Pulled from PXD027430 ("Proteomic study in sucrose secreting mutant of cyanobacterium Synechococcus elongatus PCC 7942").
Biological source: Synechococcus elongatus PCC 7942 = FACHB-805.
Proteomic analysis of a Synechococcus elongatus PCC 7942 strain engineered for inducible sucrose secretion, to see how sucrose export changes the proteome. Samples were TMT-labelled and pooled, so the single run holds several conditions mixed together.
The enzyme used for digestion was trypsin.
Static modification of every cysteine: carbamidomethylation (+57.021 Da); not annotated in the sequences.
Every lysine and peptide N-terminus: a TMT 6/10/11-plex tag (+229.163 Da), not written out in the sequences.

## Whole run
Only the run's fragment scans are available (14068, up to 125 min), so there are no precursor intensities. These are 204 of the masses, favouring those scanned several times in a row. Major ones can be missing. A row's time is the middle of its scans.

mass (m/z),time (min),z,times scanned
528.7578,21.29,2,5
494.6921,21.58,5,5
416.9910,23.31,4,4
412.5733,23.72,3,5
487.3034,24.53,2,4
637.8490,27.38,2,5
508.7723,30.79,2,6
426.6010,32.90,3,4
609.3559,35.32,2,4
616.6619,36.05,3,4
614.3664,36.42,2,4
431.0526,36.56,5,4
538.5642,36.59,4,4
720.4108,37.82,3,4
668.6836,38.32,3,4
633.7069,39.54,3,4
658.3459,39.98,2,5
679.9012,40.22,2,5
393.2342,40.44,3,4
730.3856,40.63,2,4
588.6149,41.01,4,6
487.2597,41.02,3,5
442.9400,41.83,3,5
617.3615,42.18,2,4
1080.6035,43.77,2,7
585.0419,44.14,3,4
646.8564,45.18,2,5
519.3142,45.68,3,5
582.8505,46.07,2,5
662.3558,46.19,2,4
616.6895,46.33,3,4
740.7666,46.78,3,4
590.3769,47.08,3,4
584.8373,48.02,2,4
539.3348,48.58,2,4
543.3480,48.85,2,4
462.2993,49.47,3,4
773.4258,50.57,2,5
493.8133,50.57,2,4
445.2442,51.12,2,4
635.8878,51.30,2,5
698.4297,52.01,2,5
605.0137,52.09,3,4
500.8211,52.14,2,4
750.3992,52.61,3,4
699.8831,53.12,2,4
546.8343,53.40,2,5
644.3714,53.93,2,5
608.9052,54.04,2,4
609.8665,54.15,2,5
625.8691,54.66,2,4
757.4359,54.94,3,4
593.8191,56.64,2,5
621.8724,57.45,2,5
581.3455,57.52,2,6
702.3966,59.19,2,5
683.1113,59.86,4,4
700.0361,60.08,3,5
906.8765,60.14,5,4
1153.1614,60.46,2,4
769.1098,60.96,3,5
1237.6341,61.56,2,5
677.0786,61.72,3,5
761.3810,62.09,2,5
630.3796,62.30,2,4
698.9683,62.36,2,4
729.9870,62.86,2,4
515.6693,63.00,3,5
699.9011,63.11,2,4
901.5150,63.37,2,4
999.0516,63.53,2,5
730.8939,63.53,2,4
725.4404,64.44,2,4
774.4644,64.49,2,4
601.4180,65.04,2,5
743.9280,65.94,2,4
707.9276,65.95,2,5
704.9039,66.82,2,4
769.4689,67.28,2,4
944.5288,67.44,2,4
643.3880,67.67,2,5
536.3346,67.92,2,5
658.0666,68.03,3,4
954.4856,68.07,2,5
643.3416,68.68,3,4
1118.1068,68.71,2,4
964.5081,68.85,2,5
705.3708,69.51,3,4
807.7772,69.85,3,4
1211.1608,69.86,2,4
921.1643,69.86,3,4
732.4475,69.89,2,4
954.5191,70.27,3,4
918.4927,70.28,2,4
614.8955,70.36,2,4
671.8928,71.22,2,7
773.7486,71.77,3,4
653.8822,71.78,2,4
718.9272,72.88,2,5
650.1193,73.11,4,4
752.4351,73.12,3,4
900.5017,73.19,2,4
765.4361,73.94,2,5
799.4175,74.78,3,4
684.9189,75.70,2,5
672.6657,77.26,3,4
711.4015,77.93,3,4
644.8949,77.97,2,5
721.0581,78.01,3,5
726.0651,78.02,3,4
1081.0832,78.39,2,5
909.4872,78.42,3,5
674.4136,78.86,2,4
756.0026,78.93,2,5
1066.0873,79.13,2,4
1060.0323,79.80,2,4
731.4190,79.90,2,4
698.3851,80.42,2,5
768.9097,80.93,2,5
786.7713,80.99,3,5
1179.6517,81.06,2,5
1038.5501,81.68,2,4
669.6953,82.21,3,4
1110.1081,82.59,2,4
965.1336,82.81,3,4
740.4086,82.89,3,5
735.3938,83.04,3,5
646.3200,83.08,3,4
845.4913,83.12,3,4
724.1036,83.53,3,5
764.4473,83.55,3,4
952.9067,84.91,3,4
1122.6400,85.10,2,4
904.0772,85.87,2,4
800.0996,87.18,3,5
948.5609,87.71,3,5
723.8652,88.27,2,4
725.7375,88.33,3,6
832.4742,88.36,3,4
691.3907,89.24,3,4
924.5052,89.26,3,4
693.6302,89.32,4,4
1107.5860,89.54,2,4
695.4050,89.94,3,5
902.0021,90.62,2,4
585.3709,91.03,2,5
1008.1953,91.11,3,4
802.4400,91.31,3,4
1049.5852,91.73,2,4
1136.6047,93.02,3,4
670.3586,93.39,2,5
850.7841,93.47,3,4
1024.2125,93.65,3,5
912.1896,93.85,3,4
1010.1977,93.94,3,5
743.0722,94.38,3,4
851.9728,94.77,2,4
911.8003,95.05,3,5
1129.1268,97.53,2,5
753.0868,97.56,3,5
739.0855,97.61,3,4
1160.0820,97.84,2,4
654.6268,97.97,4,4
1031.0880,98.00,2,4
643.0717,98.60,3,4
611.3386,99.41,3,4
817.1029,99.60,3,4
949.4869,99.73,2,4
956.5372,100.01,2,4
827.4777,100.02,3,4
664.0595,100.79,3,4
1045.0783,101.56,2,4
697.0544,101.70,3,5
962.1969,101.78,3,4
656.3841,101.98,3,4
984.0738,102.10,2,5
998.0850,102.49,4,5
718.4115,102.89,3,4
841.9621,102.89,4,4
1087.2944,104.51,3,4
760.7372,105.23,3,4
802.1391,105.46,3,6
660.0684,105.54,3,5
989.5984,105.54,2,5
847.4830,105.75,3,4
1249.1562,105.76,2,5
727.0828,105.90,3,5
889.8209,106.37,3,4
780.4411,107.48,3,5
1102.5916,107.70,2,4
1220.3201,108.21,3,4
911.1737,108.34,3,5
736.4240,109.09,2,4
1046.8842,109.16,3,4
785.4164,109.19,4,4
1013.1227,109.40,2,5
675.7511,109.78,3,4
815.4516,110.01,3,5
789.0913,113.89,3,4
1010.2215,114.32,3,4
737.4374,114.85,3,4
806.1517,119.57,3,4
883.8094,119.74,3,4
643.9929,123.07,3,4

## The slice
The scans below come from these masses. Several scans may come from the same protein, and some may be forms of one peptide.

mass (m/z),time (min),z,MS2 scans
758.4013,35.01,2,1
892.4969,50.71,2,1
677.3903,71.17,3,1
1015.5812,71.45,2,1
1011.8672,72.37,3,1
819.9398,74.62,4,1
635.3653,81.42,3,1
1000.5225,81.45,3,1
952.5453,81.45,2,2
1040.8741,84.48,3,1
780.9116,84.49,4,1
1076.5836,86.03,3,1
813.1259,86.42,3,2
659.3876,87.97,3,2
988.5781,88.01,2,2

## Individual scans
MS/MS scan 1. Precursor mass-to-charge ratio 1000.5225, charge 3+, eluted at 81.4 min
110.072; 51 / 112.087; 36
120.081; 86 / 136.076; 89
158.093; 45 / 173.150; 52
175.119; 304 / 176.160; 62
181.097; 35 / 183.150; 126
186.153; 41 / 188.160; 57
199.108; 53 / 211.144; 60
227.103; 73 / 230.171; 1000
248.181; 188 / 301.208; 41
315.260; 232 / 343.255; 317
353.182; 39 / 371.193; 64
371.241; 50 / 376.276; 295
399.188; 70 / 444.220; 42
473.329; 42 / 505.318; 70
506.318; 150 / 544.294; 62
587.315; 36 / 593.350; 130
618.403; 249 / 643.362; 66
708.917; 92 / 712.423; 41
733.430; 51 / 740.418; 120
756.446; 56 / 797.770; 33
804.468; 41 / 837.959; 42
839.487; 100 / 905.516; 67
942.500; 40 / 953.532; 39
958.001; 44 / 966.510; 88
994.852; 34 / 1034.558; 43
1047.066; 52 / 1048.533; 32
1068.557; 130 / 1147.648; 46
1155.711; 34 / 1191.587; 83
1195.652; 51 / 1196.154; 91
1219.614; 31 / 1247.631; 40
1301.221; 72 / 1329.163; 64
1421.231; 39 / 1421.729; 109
Annotated peaks:
376.276,y1
505.318,y2
618.403,y3
733.430,y4
804.468,y5
905.516,y6
1034.558,y7
1147.648,y8
708.917,y10^2+
837.959,y12^2+
966.510,y14^2+
1247.631,y19^2+
1329.163,y20^2+
343.255,b1
506.318,b2
593.350,b3
740.418,b4
839.487,b5
953.532,b6
1068.557,b7
1191.587,b18^2+
958.001,y14-NH3^2+
315.260,a1
712.423,a4
994.852,prec-NH3^3+
112.087,imm. R-NH3
120.081,imm. F
136.076,imm. Y
230.171,intact tag
Candidate peptides: {"IYSFVNDQEEELRLETADLEK": 0.99}

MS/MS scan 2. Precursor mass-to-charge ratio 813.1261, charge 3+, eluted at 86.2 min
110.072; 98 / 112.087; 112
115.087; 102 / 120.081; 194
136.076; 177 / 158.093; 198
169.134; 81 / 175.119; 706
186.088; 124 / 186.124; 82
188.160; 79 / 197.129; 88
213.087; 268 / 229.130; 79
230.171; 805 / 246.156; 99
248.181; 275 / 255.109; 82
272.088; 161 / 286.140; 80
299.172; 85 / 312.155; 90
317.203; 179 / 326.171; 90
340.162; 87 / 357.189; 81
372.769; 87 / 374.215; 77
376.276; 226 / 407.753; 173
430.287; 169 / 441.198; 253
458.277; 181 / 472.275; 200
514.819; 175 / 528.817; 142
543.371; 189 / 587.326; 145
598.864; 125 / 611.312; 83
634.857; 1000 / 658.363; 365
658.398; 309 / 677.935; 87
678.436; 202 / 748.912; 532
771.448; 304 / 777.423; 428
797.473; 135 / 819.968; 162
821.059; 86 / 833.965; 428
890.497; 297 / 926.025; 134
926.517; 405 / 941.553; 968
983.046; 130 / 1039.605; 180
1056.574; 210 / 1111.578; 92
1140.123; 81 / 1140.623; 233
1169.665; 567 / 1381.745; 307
Annotated peaks:
175.119,y1
246.156,y2
374.215,y3
587.326,y5
658.363,y6
771.448,y7
941.553,y9
1056.574,y10
1169.665,y11
1381.745,y13
317.203,b1
430.287,b2
543.371,b3
658.398,b4
407.753,b5^2+
472.275,b6^2+
528.817,b7^2+
634.857,b9^2+
748.912,b11^2+
777.423,b12^2+
833.965,b13^2+
926.025,b15^2+
983.046,b16^2+
158.093,y1-NH3
229.130,y2-NH3
357.189,y3-NH3
797.473,b5-NH3
926.517,b6-NH3
1039.605,b7-NH3
186.088,int. AN
213.087,int. PD
286.140,int. LDG
299.172,int. IAN
326.171,int. LPD
441.198,int. PDLD
112.087,imm. R-NH3
230.171,intact tag
Candidate peptides: {"SLLDRELPDLDGLIANVQAR": 0.99}

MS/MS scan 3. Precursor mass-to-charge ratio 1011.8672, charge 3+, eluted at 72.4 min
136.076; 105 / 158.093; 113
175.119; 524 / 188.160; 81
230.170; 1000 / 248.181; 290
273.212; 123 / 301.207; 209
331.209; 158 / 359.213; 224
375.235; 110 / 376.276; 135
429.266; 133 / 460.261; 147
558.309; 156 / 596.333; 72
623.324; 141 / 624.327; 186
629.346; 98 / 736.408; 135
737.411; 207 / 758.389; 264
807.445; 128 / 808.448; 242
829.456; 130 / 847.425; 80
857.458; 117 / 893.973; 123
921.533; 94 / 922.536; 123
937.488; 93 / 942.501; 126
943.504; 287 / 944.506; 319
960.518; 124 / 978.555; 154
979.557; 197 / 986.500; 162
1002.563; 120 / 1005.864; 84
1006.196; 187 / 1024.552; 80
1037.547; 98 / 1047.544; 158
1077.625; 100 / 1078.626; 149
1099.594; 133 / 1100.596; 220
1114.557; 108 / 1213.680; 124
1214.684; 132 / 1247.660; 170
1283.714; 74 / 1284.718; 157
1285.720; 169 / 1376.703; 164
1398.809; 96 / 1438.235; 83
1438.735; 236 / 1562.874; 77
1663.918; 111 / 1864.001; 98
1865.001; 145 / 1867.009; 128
Annotated peaks:
175.119,y1
375.235,y3
847.425,y7
960.518,y8
1047.544,y9
1247.660,y11
1376.703,y12
1024.552,y15^2+
301.207,b1
429.266,b2
558.309,b3
629.346,b4
758.389,b5
857.458,b6
986.500,b7
1114.557,b8
829.456,b10^2+
893.973,b11^2+
937.488,b12^2+
1037.547,b14^2+
158.093,y1-NH3
942.501,y8-H2O
273.212,a1
1005.864,prec-H2O^3+
1006.196,prec-NH3^3+
230.170,intact tag
Candidate peptides: {"AQEAEVEQWKESLSIQSQELSR": 0.99}

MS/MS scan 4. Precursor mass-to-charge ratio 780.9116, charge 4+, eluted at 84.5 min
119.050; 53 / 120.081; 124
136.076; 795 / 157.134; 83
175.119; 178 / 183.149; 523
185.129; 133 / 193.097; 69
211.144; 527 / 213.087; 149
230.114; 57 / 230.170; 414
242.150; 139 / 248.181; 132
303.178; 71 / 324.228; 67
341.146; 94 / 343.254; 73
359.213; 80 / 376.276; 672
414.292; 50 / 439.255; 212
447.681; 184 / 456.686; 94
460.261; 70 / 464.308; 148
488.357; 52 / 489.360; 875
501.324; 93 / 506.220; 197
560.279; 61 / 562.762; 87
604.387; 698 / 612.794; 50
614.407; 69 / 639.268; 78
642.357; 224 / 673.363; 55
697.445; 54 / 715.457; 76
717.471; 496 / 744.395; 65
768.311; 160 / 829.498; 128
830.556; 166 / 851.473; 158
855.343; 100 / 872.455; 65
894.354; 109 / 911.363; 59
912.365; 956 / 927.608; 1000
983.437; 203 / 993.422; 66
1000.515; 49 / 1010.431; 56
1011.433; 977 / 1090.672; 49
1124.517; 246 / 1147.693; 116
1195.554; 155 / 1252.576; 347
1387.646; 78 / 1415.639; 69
Annotated peaks:
175.119,y1
303.178,y2
560.279,y4
673.363,y5
744.395,y6
872.455,y7
1000.515,y8
343.254,b1
414.292,b2
501.324,b3
614.407,b4
715.457,b5
829.498,b6
697.445,b5-H2O
230.170,intact tag
Candidate peptides: {"IASLTNPDQPDVGNLENLQQALQEQR": 0.90}

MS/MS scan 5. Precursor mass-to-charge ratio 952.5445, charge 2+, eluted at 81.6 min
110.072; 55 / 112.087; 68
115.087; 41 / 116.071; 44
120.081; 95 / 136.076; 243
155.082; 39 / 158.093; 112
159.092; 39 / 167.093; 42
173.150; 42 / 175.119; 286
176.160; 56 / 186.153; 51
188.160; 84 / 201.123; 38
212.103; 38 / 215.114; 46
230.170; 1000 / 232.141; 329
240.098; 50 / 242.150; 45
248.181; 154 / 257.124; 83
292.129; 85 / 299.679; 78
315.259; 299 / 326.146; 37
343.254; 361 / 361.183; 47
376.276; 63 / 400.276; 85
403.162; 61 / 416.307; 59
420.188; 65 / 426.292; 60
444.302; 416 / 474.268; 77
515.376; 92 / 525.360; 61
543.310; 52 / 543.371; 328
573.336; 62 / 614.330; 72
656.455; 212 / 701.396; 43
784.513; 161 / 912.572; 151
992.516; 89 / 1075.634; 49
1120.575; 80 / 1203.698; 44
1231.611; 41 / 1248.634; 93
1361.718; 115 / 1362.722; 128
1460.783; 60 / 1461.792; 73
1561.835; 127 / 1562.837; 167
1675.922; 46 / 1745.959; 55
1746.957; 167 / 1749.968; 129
Annotated peaks:
175.119,y1
232.141,y2
361.183,y3
474.268,y4
573.336,y5
701.396,y6
992.516,y8
1120.575,y9
1248.634,y10
1361.718,y11
1460.783,y12
1561.835,y13
343.254,b1
444.302,b2
543.371,b3
656.455,b4
784.513,b5
912.572,b6
1075.634,b7
1203.698,b8
158.093,y1-NH3
215.114,y2-NH3
1231.611,y10-NH3
426.292,b2-H2O
525.360,b3-H2O
315.259,a1
416.307,a2
515.376,a3
201.123,int. TV
242.150,int. LQ
257.124,int. QQ
292.129,int. QY
420.188,int. QQY
112.087,imm. R-NH3
136.076,imm. Y
230.170,intact tag
1362.722,y11 isotope
1461.792,y12 isotope
1562.837,y13 isotope
Candidate peptides: {"LTVLQQYQQVLEGR": 0.99}

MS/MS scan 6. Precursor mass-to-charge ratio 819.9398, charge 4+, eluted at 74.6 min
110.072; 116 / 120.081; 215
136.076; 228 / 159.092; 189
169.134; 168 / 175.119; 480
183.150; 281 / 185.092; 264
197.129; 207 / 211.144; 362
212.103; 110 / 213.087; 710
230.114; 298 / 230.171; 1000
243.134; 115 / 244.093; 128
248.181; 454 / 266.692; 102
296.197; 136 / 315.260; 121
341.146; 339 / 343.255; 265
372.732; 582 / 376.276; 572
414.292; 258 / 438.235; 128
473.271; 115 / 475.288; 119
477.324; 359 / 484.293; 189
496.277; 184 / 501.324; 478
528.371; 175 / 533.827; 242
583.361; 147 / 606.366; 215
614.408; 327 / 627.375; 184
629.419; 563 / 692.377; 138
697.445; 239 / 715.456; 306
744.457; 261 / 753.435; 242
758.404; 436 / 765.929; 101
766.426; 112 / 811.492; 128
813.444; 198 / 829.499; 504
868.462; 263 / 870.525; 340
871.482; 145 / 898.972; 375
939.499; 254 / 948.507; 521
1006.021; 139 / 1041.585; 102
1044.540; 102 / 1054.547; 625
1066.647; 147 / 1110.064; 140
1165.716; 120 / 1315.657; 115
Against scan 4, this peptide measures about 156.11 Da heavier. Shared peaks include scan 4's b1, b2, b3, b4, b5, b6 and y1.
Annotated peaks:
175.119,y1
692.377,y11^2+
813.444,y13^2+
898.972,y15^2+
948.507,y16^2+
1006.021,y17^2+
1054.547,y18^2+
343.255,b1
414.292,b2
501.324,b3
614.408,b4
715.456,b5
829.499,b6
1041.585,b8
939.499,y16-H2O^2+
1110.064,y19-NH3^2+
697.445,b5-H2O
811.492,b6-H2O
315.260,a1
341.146,int. PDQ
230.171,intact tag
Candidate peptides: {"IASLTNPDQPDVGNLENLQQALQEQRR": 0.90}

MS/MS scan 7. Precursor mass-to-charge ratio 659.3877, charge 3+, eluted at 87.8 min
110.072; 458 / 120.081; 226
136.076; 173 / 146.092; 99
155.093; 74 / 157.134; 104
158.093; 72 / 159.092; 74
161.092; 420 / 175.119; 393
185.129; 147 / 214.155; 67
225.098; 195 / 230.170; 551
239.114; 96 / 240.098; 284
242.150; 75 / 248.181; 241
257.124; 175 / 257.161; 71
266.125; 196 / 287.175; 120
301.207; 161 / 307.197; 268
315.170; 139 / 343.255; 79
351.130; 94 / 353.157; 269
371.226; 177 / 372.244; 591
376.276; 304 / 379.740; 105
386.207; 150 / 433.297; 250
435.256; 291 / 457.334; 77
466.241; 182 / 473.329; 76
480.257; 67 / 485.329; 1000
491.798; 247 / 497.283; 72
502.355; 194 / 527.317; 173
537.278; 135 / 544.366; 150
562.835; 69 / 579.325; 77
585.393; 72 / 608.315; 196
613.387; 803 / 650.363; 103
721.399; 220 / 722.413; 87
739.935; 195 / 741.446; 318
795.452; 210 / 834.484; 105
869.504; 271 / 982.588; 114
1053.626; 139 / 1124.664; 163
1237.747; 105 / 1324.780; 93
Annotated peaks:
161.092,y2
301.207,b1
372.244,b2
485.329,b3
613.387,b4
741.446,b5
869.504,b6
982.588,b7
1053.626,b8
1124.664,b9
1237.747,b10
1324.780,b11
795.452,b13^2+
721.399,y7-H2O
834.484,y8-H2O
722.413,b12-H2O^2+
457.334,a3
585.393,a4
157.134,int. AL-CO
185.129,int. AL
214.155,int. LQ-CO
225.098,int. SH
242.150,int. LQ
257.124,int. QQ
266.125,int. HQ
353.157,int. SHQ
466.241,int. ISHQ
110.072,imm. H
230.170,intact tag
Candidate peptides: {"AALQQQLAAISHQLIAA": 0.99}

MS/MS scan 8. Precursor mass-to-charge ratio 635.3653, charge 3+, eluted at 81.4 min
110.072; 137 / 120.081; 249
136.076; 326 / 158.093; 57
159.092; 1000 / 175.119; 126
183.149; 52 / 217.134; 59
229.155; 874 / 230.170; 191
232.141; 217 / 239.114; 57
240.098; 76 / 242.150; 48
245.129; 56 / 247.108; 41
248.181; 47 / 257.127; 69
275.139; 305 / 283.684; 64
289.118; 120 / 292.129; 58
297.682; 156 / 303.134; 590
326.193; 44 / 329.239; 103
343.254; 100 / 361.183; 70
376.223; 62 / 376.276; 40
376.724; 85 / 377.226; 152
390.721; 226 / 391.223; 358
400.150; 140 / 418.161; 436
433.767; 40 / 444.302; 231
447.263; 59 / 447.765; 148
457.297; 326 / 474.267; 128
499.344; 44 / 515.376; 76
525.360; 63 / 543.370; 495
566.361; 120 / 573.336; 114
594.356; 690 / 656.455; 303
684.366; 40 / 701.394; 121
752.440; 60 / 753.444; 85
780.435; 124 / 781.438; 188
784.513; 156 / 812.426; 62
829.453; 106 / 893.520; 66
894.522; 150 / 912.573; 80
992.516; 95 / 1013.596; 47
Same neutral mass as scan 5, in a different charge state and at about the same time. Shared peaks include that scan's b6, y1, y2, y3, y4, y5, y6 and y8.
Annotated peaks:
175.119,y1
232.141,y2
361.183,y3
474.267,y4
573.336,y5
701.394,y6
829.453,y7
992.516,y8
343.254,b1
444.302,b2
543.370,b3
656.455,b4
784.513,b5
912.573,b6
158.093,y1-NH3
684.366,y6-NH3
812.426,y7-NH3
525.360,b3-H2O
515.376,a3
136.076,imm. Y
230.170,intact tag
Candidate peptides: {"LTVLQQYQQVLEGR": 0.99}
Probably co-isolated: VQHWLFPI, charge 2, m/z 634.87; its peaks: y2 229.155, y3 376.223, b2 457.297, b3 594.356, b4 780.435, b5 893.520

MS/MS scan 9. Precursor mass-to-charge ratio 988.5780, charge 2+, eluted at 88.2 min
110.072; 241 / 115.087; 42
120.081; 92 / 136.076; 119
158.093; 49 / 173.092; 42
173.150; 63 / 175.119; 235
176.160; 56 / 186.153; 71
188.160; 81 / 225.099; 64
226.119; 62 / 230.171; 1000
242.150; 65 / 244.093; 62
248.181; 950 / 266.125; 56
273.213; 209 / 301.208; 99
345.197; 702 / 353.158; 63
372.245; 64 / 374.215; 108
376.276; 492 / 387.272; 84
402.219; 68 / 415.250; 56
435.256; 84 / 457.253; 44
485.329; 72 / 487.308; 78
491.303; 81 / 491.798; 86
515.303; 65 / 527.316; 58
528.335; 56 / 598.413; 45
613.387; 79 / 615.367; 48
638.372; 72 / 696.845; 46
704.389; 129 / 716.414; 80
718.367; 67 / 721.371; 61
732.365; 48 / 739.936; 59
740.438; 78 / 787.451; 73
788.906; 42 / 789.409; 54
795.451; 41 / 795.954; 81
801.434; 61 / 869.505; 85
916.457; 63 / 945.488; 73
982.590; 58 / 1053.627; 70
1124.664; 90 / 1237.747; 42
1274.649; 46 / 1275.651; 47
The same neutral mass as scan 7, at another charge and at about the same time. Shared peaks include that scan's b3, b4, b6, b7, b8, b9, b10 and b13^2+.
Annotated peaks:
301.208,b1
372.245,b2
485.329,b3
613.387,b4
869.505,b6
982.590,b7
1053.627,b8
1124.664,b9
1237.747,b10
795.451,b13^2+
273.213,a1
110.072,imm. H
230.171,intact tag
Candidate peptides: {"AALQQQLAAISHQLIAA": 0.99}

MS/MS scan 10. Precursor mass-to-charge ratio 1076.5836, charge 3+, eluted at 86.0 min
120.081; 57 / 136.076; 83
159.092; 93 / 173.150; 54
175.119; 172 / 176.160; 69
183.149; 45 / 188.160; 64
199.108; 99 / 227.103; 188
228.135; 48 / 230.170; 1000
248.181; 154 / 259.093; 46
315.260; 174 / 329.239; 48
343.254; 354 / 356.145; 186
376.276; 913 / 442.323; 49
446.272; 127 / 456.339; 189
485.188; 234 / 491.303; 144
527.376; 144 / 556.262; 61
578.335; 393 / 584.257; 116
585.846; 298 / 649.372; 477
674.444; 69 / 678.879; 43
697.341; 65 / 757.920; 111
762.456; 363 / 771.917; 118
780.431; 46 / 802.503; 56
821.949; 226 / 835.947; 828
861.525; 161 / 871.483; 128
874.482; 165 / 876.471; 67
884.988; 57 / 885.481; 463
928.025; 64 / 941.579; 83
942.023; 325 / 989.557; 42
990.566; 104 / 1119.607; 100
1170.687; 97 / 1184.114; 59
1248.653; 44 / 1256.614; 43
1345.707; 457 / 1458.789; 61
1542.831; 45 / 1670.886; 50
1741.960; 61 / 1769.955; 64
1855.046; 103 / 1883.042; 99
Annotated peaks:
376.276,y1
491.303,y2
578.335,y3
649.372,y4
762.456,y5
861.525,y6
990.566,y7
1119.607,y8
1248.653,y9
1345.707,y10
1458.789,y11
343.254,b1
456.339,b2
527.376,b3
674.444,b4
802.503,b5
1170.687,b8
585.846,b8^2+
678.879,b10^2+
1542.831,b11
771.917,b11^2+
1670.886,b12
835.947,b12^2+
1769.955,b13
885.481,b13^2+
1883.042,b14
942.023,b14^2+
1184.114,b18^2+
941.579,b6-NH3
876.471,b13-H2O^2+
315.260,a1
1741.960,a13
1855.046,a14
199.108,int. PE-CO
227.103,int. PE
228.135,int. QV
259.093,int. EE
356.145,int. PEE
485.188,int. PEEE
584.257,int. PEEEV
697.341,int. PEEEVL
120.081,imm. F
159.092,imm. W
230.170,intact tag
Candidate peptides: {"LIAFQRPDEGWQVLPEEEVLASDK": 0.99}

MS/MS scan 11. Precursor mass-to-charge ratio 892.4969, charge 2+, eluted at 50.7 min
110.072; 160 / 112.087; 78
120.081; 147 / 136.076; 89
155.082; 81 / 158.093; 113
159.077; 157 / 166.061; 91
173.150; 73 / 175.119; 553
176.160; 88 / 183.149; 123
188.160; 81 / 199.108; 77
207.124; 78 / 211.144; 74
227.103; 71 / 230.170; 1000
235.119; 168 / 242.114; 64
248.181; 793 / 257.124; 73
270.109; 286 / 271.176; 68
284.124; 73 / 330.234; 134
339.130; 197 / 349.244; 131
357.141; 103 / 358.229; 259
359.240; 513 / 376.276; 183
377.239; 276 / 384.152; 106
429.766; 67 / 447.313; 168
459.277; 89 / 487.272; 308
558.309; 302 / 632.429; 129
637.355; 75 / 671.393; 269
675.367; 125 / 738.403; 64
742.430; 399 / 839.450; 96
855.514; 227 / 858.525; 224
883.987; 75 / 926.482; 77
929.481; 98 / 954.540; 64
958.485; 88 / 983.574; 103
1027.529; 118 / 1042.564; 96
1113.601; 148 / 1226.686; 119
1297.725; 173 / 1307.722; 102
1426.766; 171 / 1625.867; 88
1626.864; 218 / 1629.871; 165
Annotated peaks:
175.119,y1
359.240,y3
929.481,y8
1042.564,y9
1113.601,y10
1226.686,y11
1297.725,y12
1426.766,y13
358.229,b1
487.272,b2
558.309,b3
671.393,b4
742.430,b5
855.514,b6
983.574,b7
158.093,y1-NH3
271.176,y2-NH3
330.234,a1
459.277,a2
883.987,prec-NH3^2+
112.087,imm. R-NH3
230.170,intact tag
Candidate peptides: {"QEALAIQQQADALR": 0.99}

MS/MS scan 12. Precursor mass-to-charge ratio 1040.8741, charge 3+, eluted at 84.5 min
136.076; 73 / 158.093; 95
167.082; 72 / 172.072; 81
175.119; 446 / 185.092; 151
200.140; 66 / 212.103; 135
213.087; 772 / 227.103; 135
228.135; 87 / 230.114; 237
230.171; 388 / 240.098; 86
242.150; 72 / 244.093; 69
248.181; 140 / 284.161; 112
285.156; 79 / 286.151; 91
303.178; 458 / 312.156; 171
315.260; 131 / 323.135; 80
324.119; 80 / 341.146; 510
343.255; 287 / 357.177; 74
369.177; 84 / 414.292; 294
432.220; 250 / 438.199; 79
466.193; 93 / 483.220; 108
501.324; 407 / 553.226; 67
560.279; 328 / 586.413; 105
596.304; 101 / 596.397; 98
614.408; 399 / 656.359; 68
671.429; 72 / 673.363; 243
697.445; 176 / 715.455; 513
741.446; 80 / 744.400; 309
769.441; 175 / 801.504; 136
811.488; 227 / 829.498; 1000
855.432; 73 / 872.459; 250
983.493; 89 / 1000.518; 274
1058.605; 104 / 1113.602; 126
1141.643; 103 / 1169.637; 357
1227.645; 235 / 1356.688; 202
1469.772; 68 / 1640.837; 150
Same neutral mass as scan 4, at another charge and at about the same time. Recurring here: that scan's b6, y1, y2, y4, y5, y6, y7 and y8.
Annotated peaks:
175.119,y1
303.178,y2
432.220,y3
560.279,y4
673.363,y5
744.400,y6
872.459,y7
1000.518,y8
1113.602,y9
1227.645,y10
1356.688,y11
1469.772,y12
1640.837,y14
343.255,b1
414.292,b2
501.324,b3
614.408,b4
715.455,b5
829.498,b6
1169.637,b9
158.093,y1-NH3
286.151,y2-NH3
855.432,y7-NH3
983.493,y8-NH3
596.397,b4-H2O
697.445,b5-H2O
811.488,b6-H2O
315.260,a1
586.413,a4
801.504,a6
1141.643,a9
172.072,int. GN
185.092,int. PD-CO
200.140,int. NL-CO
212.103,int. NP
213.087,int. PD
228.135,int. NL
242.150,int. LQ
244.093,int. DQ
285.156,int. GNL
312.156,int. PDV
341.146,int. PDQ
357.177,int. NLE
369.177,int. PDVG
438.199,int. PDQP
483.220,int. PDVGN
553.226,int. PDQPD
596.304,int. PDVGNL
230.171,intact tag
Candidate peptides: {"IASLTNPDQPDVGNLENLQQALQEQR": 0.99}

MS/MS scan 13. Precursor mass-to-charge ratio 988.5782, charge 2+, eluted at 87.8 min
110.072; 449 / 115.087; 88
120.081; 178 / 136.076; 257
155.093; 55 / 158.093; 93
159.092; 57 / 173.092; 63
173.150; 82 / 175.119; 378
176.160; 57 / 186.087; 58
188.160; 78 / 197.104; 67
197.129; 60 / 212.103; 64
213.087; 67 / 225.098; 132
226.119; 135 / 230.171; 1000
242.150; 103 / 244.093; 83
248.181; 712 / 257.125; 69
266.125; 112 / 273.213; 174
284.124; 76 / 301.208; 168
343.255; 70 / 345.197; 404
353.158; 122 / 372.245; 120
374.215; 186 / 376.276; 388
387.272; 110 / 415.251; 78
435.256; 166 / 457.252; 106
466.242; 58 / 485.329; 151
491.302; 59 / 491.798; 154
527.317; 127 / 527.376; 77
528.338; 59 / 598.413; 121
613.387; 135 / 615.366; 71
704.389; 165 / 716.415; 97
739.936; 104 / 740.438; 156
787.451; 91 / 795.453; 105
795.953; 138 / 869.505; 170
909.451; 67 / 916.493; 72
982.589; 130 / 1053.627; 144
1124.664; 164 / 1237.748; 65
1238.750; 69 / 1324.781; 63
Same precursor as scan 9 and at about the same time. The peaks in common include scan 9's b3, b4, b6, b7, b8, b9, b10 and b13^2+.
Annotated peaks:
301.208,b1
372.245,b2
485.329,b3
613.387,b4
869.505,b6
982.589,b7
1053.627,b8
1124.664,b9
1237.748,b10
1324.781,b11
795.453,b13^2+
273.213,a1
353.158,int. SHQ
466.242,int. ISHQ
110.072,imm. H
230.171,intact tag
795.953,b13^2+ isotope
1238.750,b10 isotope
Candidate peptides: {"AALQQQLAAISHQLIAA": 0.99}

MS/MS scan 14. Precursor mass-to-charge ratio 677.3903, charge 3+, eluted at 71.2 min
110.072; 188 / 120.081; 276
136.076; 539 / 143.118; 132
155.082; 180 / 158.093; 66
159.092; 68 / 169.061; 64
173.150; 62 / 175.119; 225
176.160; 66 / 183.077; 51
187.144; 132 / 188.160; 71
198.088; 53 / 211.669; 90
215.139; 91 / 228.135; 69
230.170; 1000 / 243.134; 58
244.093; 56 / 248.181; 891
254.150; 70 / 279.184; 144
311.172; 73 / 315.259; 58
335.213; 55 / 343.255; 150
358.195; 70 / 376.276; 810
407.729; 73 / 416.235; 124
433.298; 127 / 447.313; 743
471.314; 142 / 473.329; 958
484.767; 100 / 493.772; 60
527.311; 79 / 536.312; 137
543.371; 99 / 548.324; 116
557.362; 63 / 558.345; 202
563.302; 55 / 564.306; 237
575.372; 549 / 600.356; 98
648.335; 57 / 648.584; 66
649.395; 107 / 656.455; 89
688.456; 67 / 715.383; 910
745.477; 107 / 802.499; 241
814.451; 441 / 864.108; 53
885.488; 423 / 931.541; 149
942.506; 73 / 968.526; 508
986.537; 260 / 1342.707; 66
Annotated peaks:
376.276,y1
447.313,y2
575.372,y3
688.456,y4
745.477,y5
802.499,y6
931.541,y7
343.255,b1
471.314,b2
600.356,b3
715.383,b4
814.451,b5
885.488,b6
986.537,b7
1342.707,b11
557.362,y3-H2O
558.345,y3-NH3
968.526,b7-H2O
315.259,a1
187.144,int. TI-CO
215.139,int. TI
228.135,int. GGI
243.134,int. IE
244.093,int. EGG
230.170,intact tag
Candidate peptides: {"LQEDVATIEGGIQAK": 0.99}

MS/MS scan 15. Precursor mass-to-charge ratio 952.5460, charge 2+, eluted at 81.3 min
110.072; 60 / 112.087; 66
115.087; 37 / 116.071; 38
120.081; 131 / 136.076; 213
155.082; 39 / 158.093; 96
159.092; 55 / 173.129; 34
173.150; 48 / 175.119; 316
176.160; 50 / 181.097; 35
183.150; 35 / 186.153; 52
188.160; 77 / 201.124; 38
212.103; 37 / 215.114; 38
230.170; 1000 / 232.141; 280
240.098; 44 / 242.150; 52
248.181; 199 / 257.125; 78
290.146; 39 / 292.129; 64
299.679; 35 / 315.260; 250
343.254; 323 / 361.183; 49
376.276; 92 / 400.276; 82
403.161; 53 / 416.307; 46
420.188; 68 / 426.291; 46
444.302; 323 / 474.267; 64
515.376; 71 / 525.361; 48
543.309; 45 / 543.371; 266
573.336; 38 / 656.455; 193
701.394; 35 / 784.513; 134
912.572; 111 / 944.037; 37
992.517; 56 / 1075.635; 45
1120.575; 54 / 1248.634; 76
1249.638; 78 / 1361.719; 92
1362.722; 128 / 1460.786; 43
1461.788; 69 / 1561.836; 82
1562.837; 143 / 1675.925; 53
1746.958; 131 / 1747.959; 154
The same precursor as scan 5 and at about the same time. The peaks in common include that scan's y5, y6, y8, y9, y10, y11, y12 and y13.
Annotated peaks:
175.119,y1
232.141,y2
361.183,y3
474.267,y4
573.336,y5
701.394,y6
992.517,y8
1120.575,y9
1248.634,y10
1361.719,y11
1460.786,y12
1561.836,y13
343.254,b1
444.302,b2
543.371,b3
656.455,b4
784.513,b5
912.572,b6
1075.635,b7
158.093,y1-NH3
215.114,y2-NH3
426.291,b2-H2O
525.361,b3-H2O
315.260,a1
416.307,a2
515.376,a3
944.037,prec-NH3^2+
173.129,int. TV-CO
201.124,int. TV
242.150,int. LQ
257.125,int. QQ
292.129,int. QY
420.188,int. QQY
112.087,imm. R-NH3
136.076,imm. Y
230.170,intact tag
1249.638,y10 isotope
1362.722,y11 isotope
1461.788,y12 isotope
1562.837,y13 isotope
Candidate peptides: {"LTVLQQYQQVLEGR": 0.99}

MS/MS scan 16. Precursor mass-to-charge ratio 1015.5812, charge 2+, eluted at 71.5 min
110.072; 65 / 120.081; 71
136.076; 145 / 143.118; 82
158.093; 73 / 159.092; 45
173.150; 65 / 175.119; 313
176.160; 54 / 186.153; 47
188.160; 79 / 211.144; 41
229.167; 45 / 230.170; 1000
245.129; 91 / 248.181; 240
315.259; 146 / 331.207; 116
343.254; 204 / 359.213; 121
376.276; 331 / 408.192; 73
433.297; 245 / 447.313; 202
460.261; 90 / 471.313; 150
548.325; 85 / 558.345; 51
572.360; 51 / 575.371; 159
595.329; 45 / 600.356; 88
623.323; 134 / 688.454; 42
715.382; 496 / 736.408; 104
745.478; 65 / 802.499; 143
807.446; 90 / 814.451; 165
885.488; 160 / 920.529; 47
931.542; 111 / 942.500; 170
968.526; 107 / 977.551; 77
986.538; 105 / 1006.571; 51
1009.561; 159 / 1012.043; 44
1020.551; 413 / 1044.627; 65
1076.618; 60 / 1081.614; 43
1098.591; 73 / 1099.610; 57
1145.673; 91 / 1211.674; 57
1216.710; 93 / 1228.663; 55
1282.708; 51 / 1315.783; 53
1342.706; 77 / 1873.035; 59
Same neutral mass as scan 14, in a different charge state and at about the same time. The peaks in common include scan 14's b11, y1, y2, y3, y4, y5, y6 and y7.
Annotated peaks:
376.276,y1
447.313,y2
575.371,y3
688.454,y4
745.478,y5
802.499,y6
931.542,y7
1044.627,y8
1145.673,y9
1216.710,y10
1315.783,y11
343.254,b1
471.313,b2
600.356,b3
715.382,b4
814.451,b5
885.488,b6
986.538,b7
1099.610,b8
1228.663,b9
1342.706,b11
558.345,y3-NH3
968.526,b7-H2O
1081.614,b8-H2O
315.259,a1
572.360,a3
1006.571,prec-H2O^2+
230.170,intact tag
Candidate peptides: {"LQEDVATIEGGIQAK": 0.99}

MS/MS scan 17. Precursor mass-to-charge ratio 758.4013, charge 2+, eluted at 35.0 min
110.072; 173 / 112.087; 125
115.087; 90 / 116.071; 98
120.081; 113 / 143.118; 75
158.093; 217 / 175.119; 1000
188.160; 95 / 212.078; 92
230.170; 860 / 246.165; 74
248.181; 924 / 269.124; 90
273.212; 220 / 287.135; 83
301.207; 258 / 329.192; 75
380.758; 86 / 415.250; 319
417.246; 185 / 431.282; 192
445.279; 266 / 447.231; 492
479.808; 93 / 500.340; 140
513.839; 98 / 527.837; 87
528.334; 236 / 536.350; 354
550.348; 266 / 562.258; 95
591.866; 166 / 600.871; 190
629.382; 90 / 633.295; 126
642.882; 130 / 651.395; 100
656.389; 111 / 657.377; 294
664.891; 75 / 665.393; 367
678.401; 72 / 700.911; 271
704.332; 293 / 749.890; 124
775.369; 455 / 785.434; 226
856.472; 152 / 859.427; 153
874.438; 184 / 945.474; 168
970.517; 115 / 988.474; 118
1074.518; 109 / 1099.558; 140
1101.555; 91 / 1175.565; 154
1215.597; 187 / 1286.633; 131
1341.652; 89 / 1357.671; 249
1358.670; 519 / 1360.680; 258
Annotated peaks:
175.119,y1
417.246,y3
859.427,y7
988.474,y8
1101.555,y9
1215.597,y10
301.207,b1
415.250,b2
528.334,b3
657.377,b4
785.434,b5
856.472,b6
970.517,b7
1099.558,b8
158.093,y1-NH3
287.135,y2-NH3
273.212,a1
500.340,a3
629.382,a4
749.890,prec-NH3^2+
112.087,imm. R-NH3
230.170,intact tag
Candidate peptides: {"ANLEQANELER": 0.99}

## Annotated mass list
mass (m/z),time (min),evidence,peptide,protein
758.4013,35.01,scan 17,ANLEQANELER,Uncharacterized protein (Q31P50)
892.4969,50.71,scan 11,QEALAIQQQADALR,Uncharacterized protein (Q31P50)
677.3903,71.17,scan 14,LQEDVATIEGGIQAK,Uncharacterized protein (Q31P50)
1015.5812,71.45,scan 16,LQEDVATIEGGIQAK,Uncharacterized protein (Q31P50)
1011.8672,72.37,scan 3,AQEAEVEQWKESLSIQSQELSR,Uncharacterized protein (Q31P50)
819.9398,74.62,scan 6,IASLTNPDQPDVGNLENLQQALQEQRR,Uncharacterized protein (Q31P50)
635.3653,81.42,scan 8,LTVLQQYQQVLEGR,Uncharacterized protein (Q31P50)
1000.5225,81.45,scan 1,IYSFVNDQEEELRLETADLEK,Uncharacterized protein (Q31P50)
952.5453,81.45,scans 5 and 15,LTVLQQYQQVLEGR,Uncharacterized protein (Q31P50)
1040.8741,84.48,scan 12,IASLTNPDQPDVGNLENLQQALQEQR,Uncharacterized protein (Q31P50)
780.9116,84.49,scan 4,IASLTNPDQPDVGNLENLQQALQEQR,Uncharacterized protein (Q31P50)
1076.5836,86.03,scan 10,LIAFQRPDEGWQVLPEEEVLASDK,Uncharacterized protein (Q31P50)
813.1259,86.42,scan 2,SLLDRELPDLDGLIANVQAR,Uncharacterized protein (Q31P50)
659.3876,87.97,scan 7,AALQQQLAAISHQLIAA,Uncharacterized protein (Q31P50)
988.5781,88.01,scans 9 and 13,AALQQQLAAISHQLIAA,Uncharacterized protein (Q31P50)

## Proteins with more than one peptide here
- Scans 1, 2, 3, 4, 5, 6, 7, 8, 9, 10, 11, 12, 13, 14, 15, 16 and 17: 11 peptides of Uncharacterized protein (Synpcc7942_1139, Q31P50). These scans cover residues 23-46, 92-113, 140-153, 230-256, 337-357, 360-370, 402-415, 432-451, 455-469 and 540-556 of its 556 residues.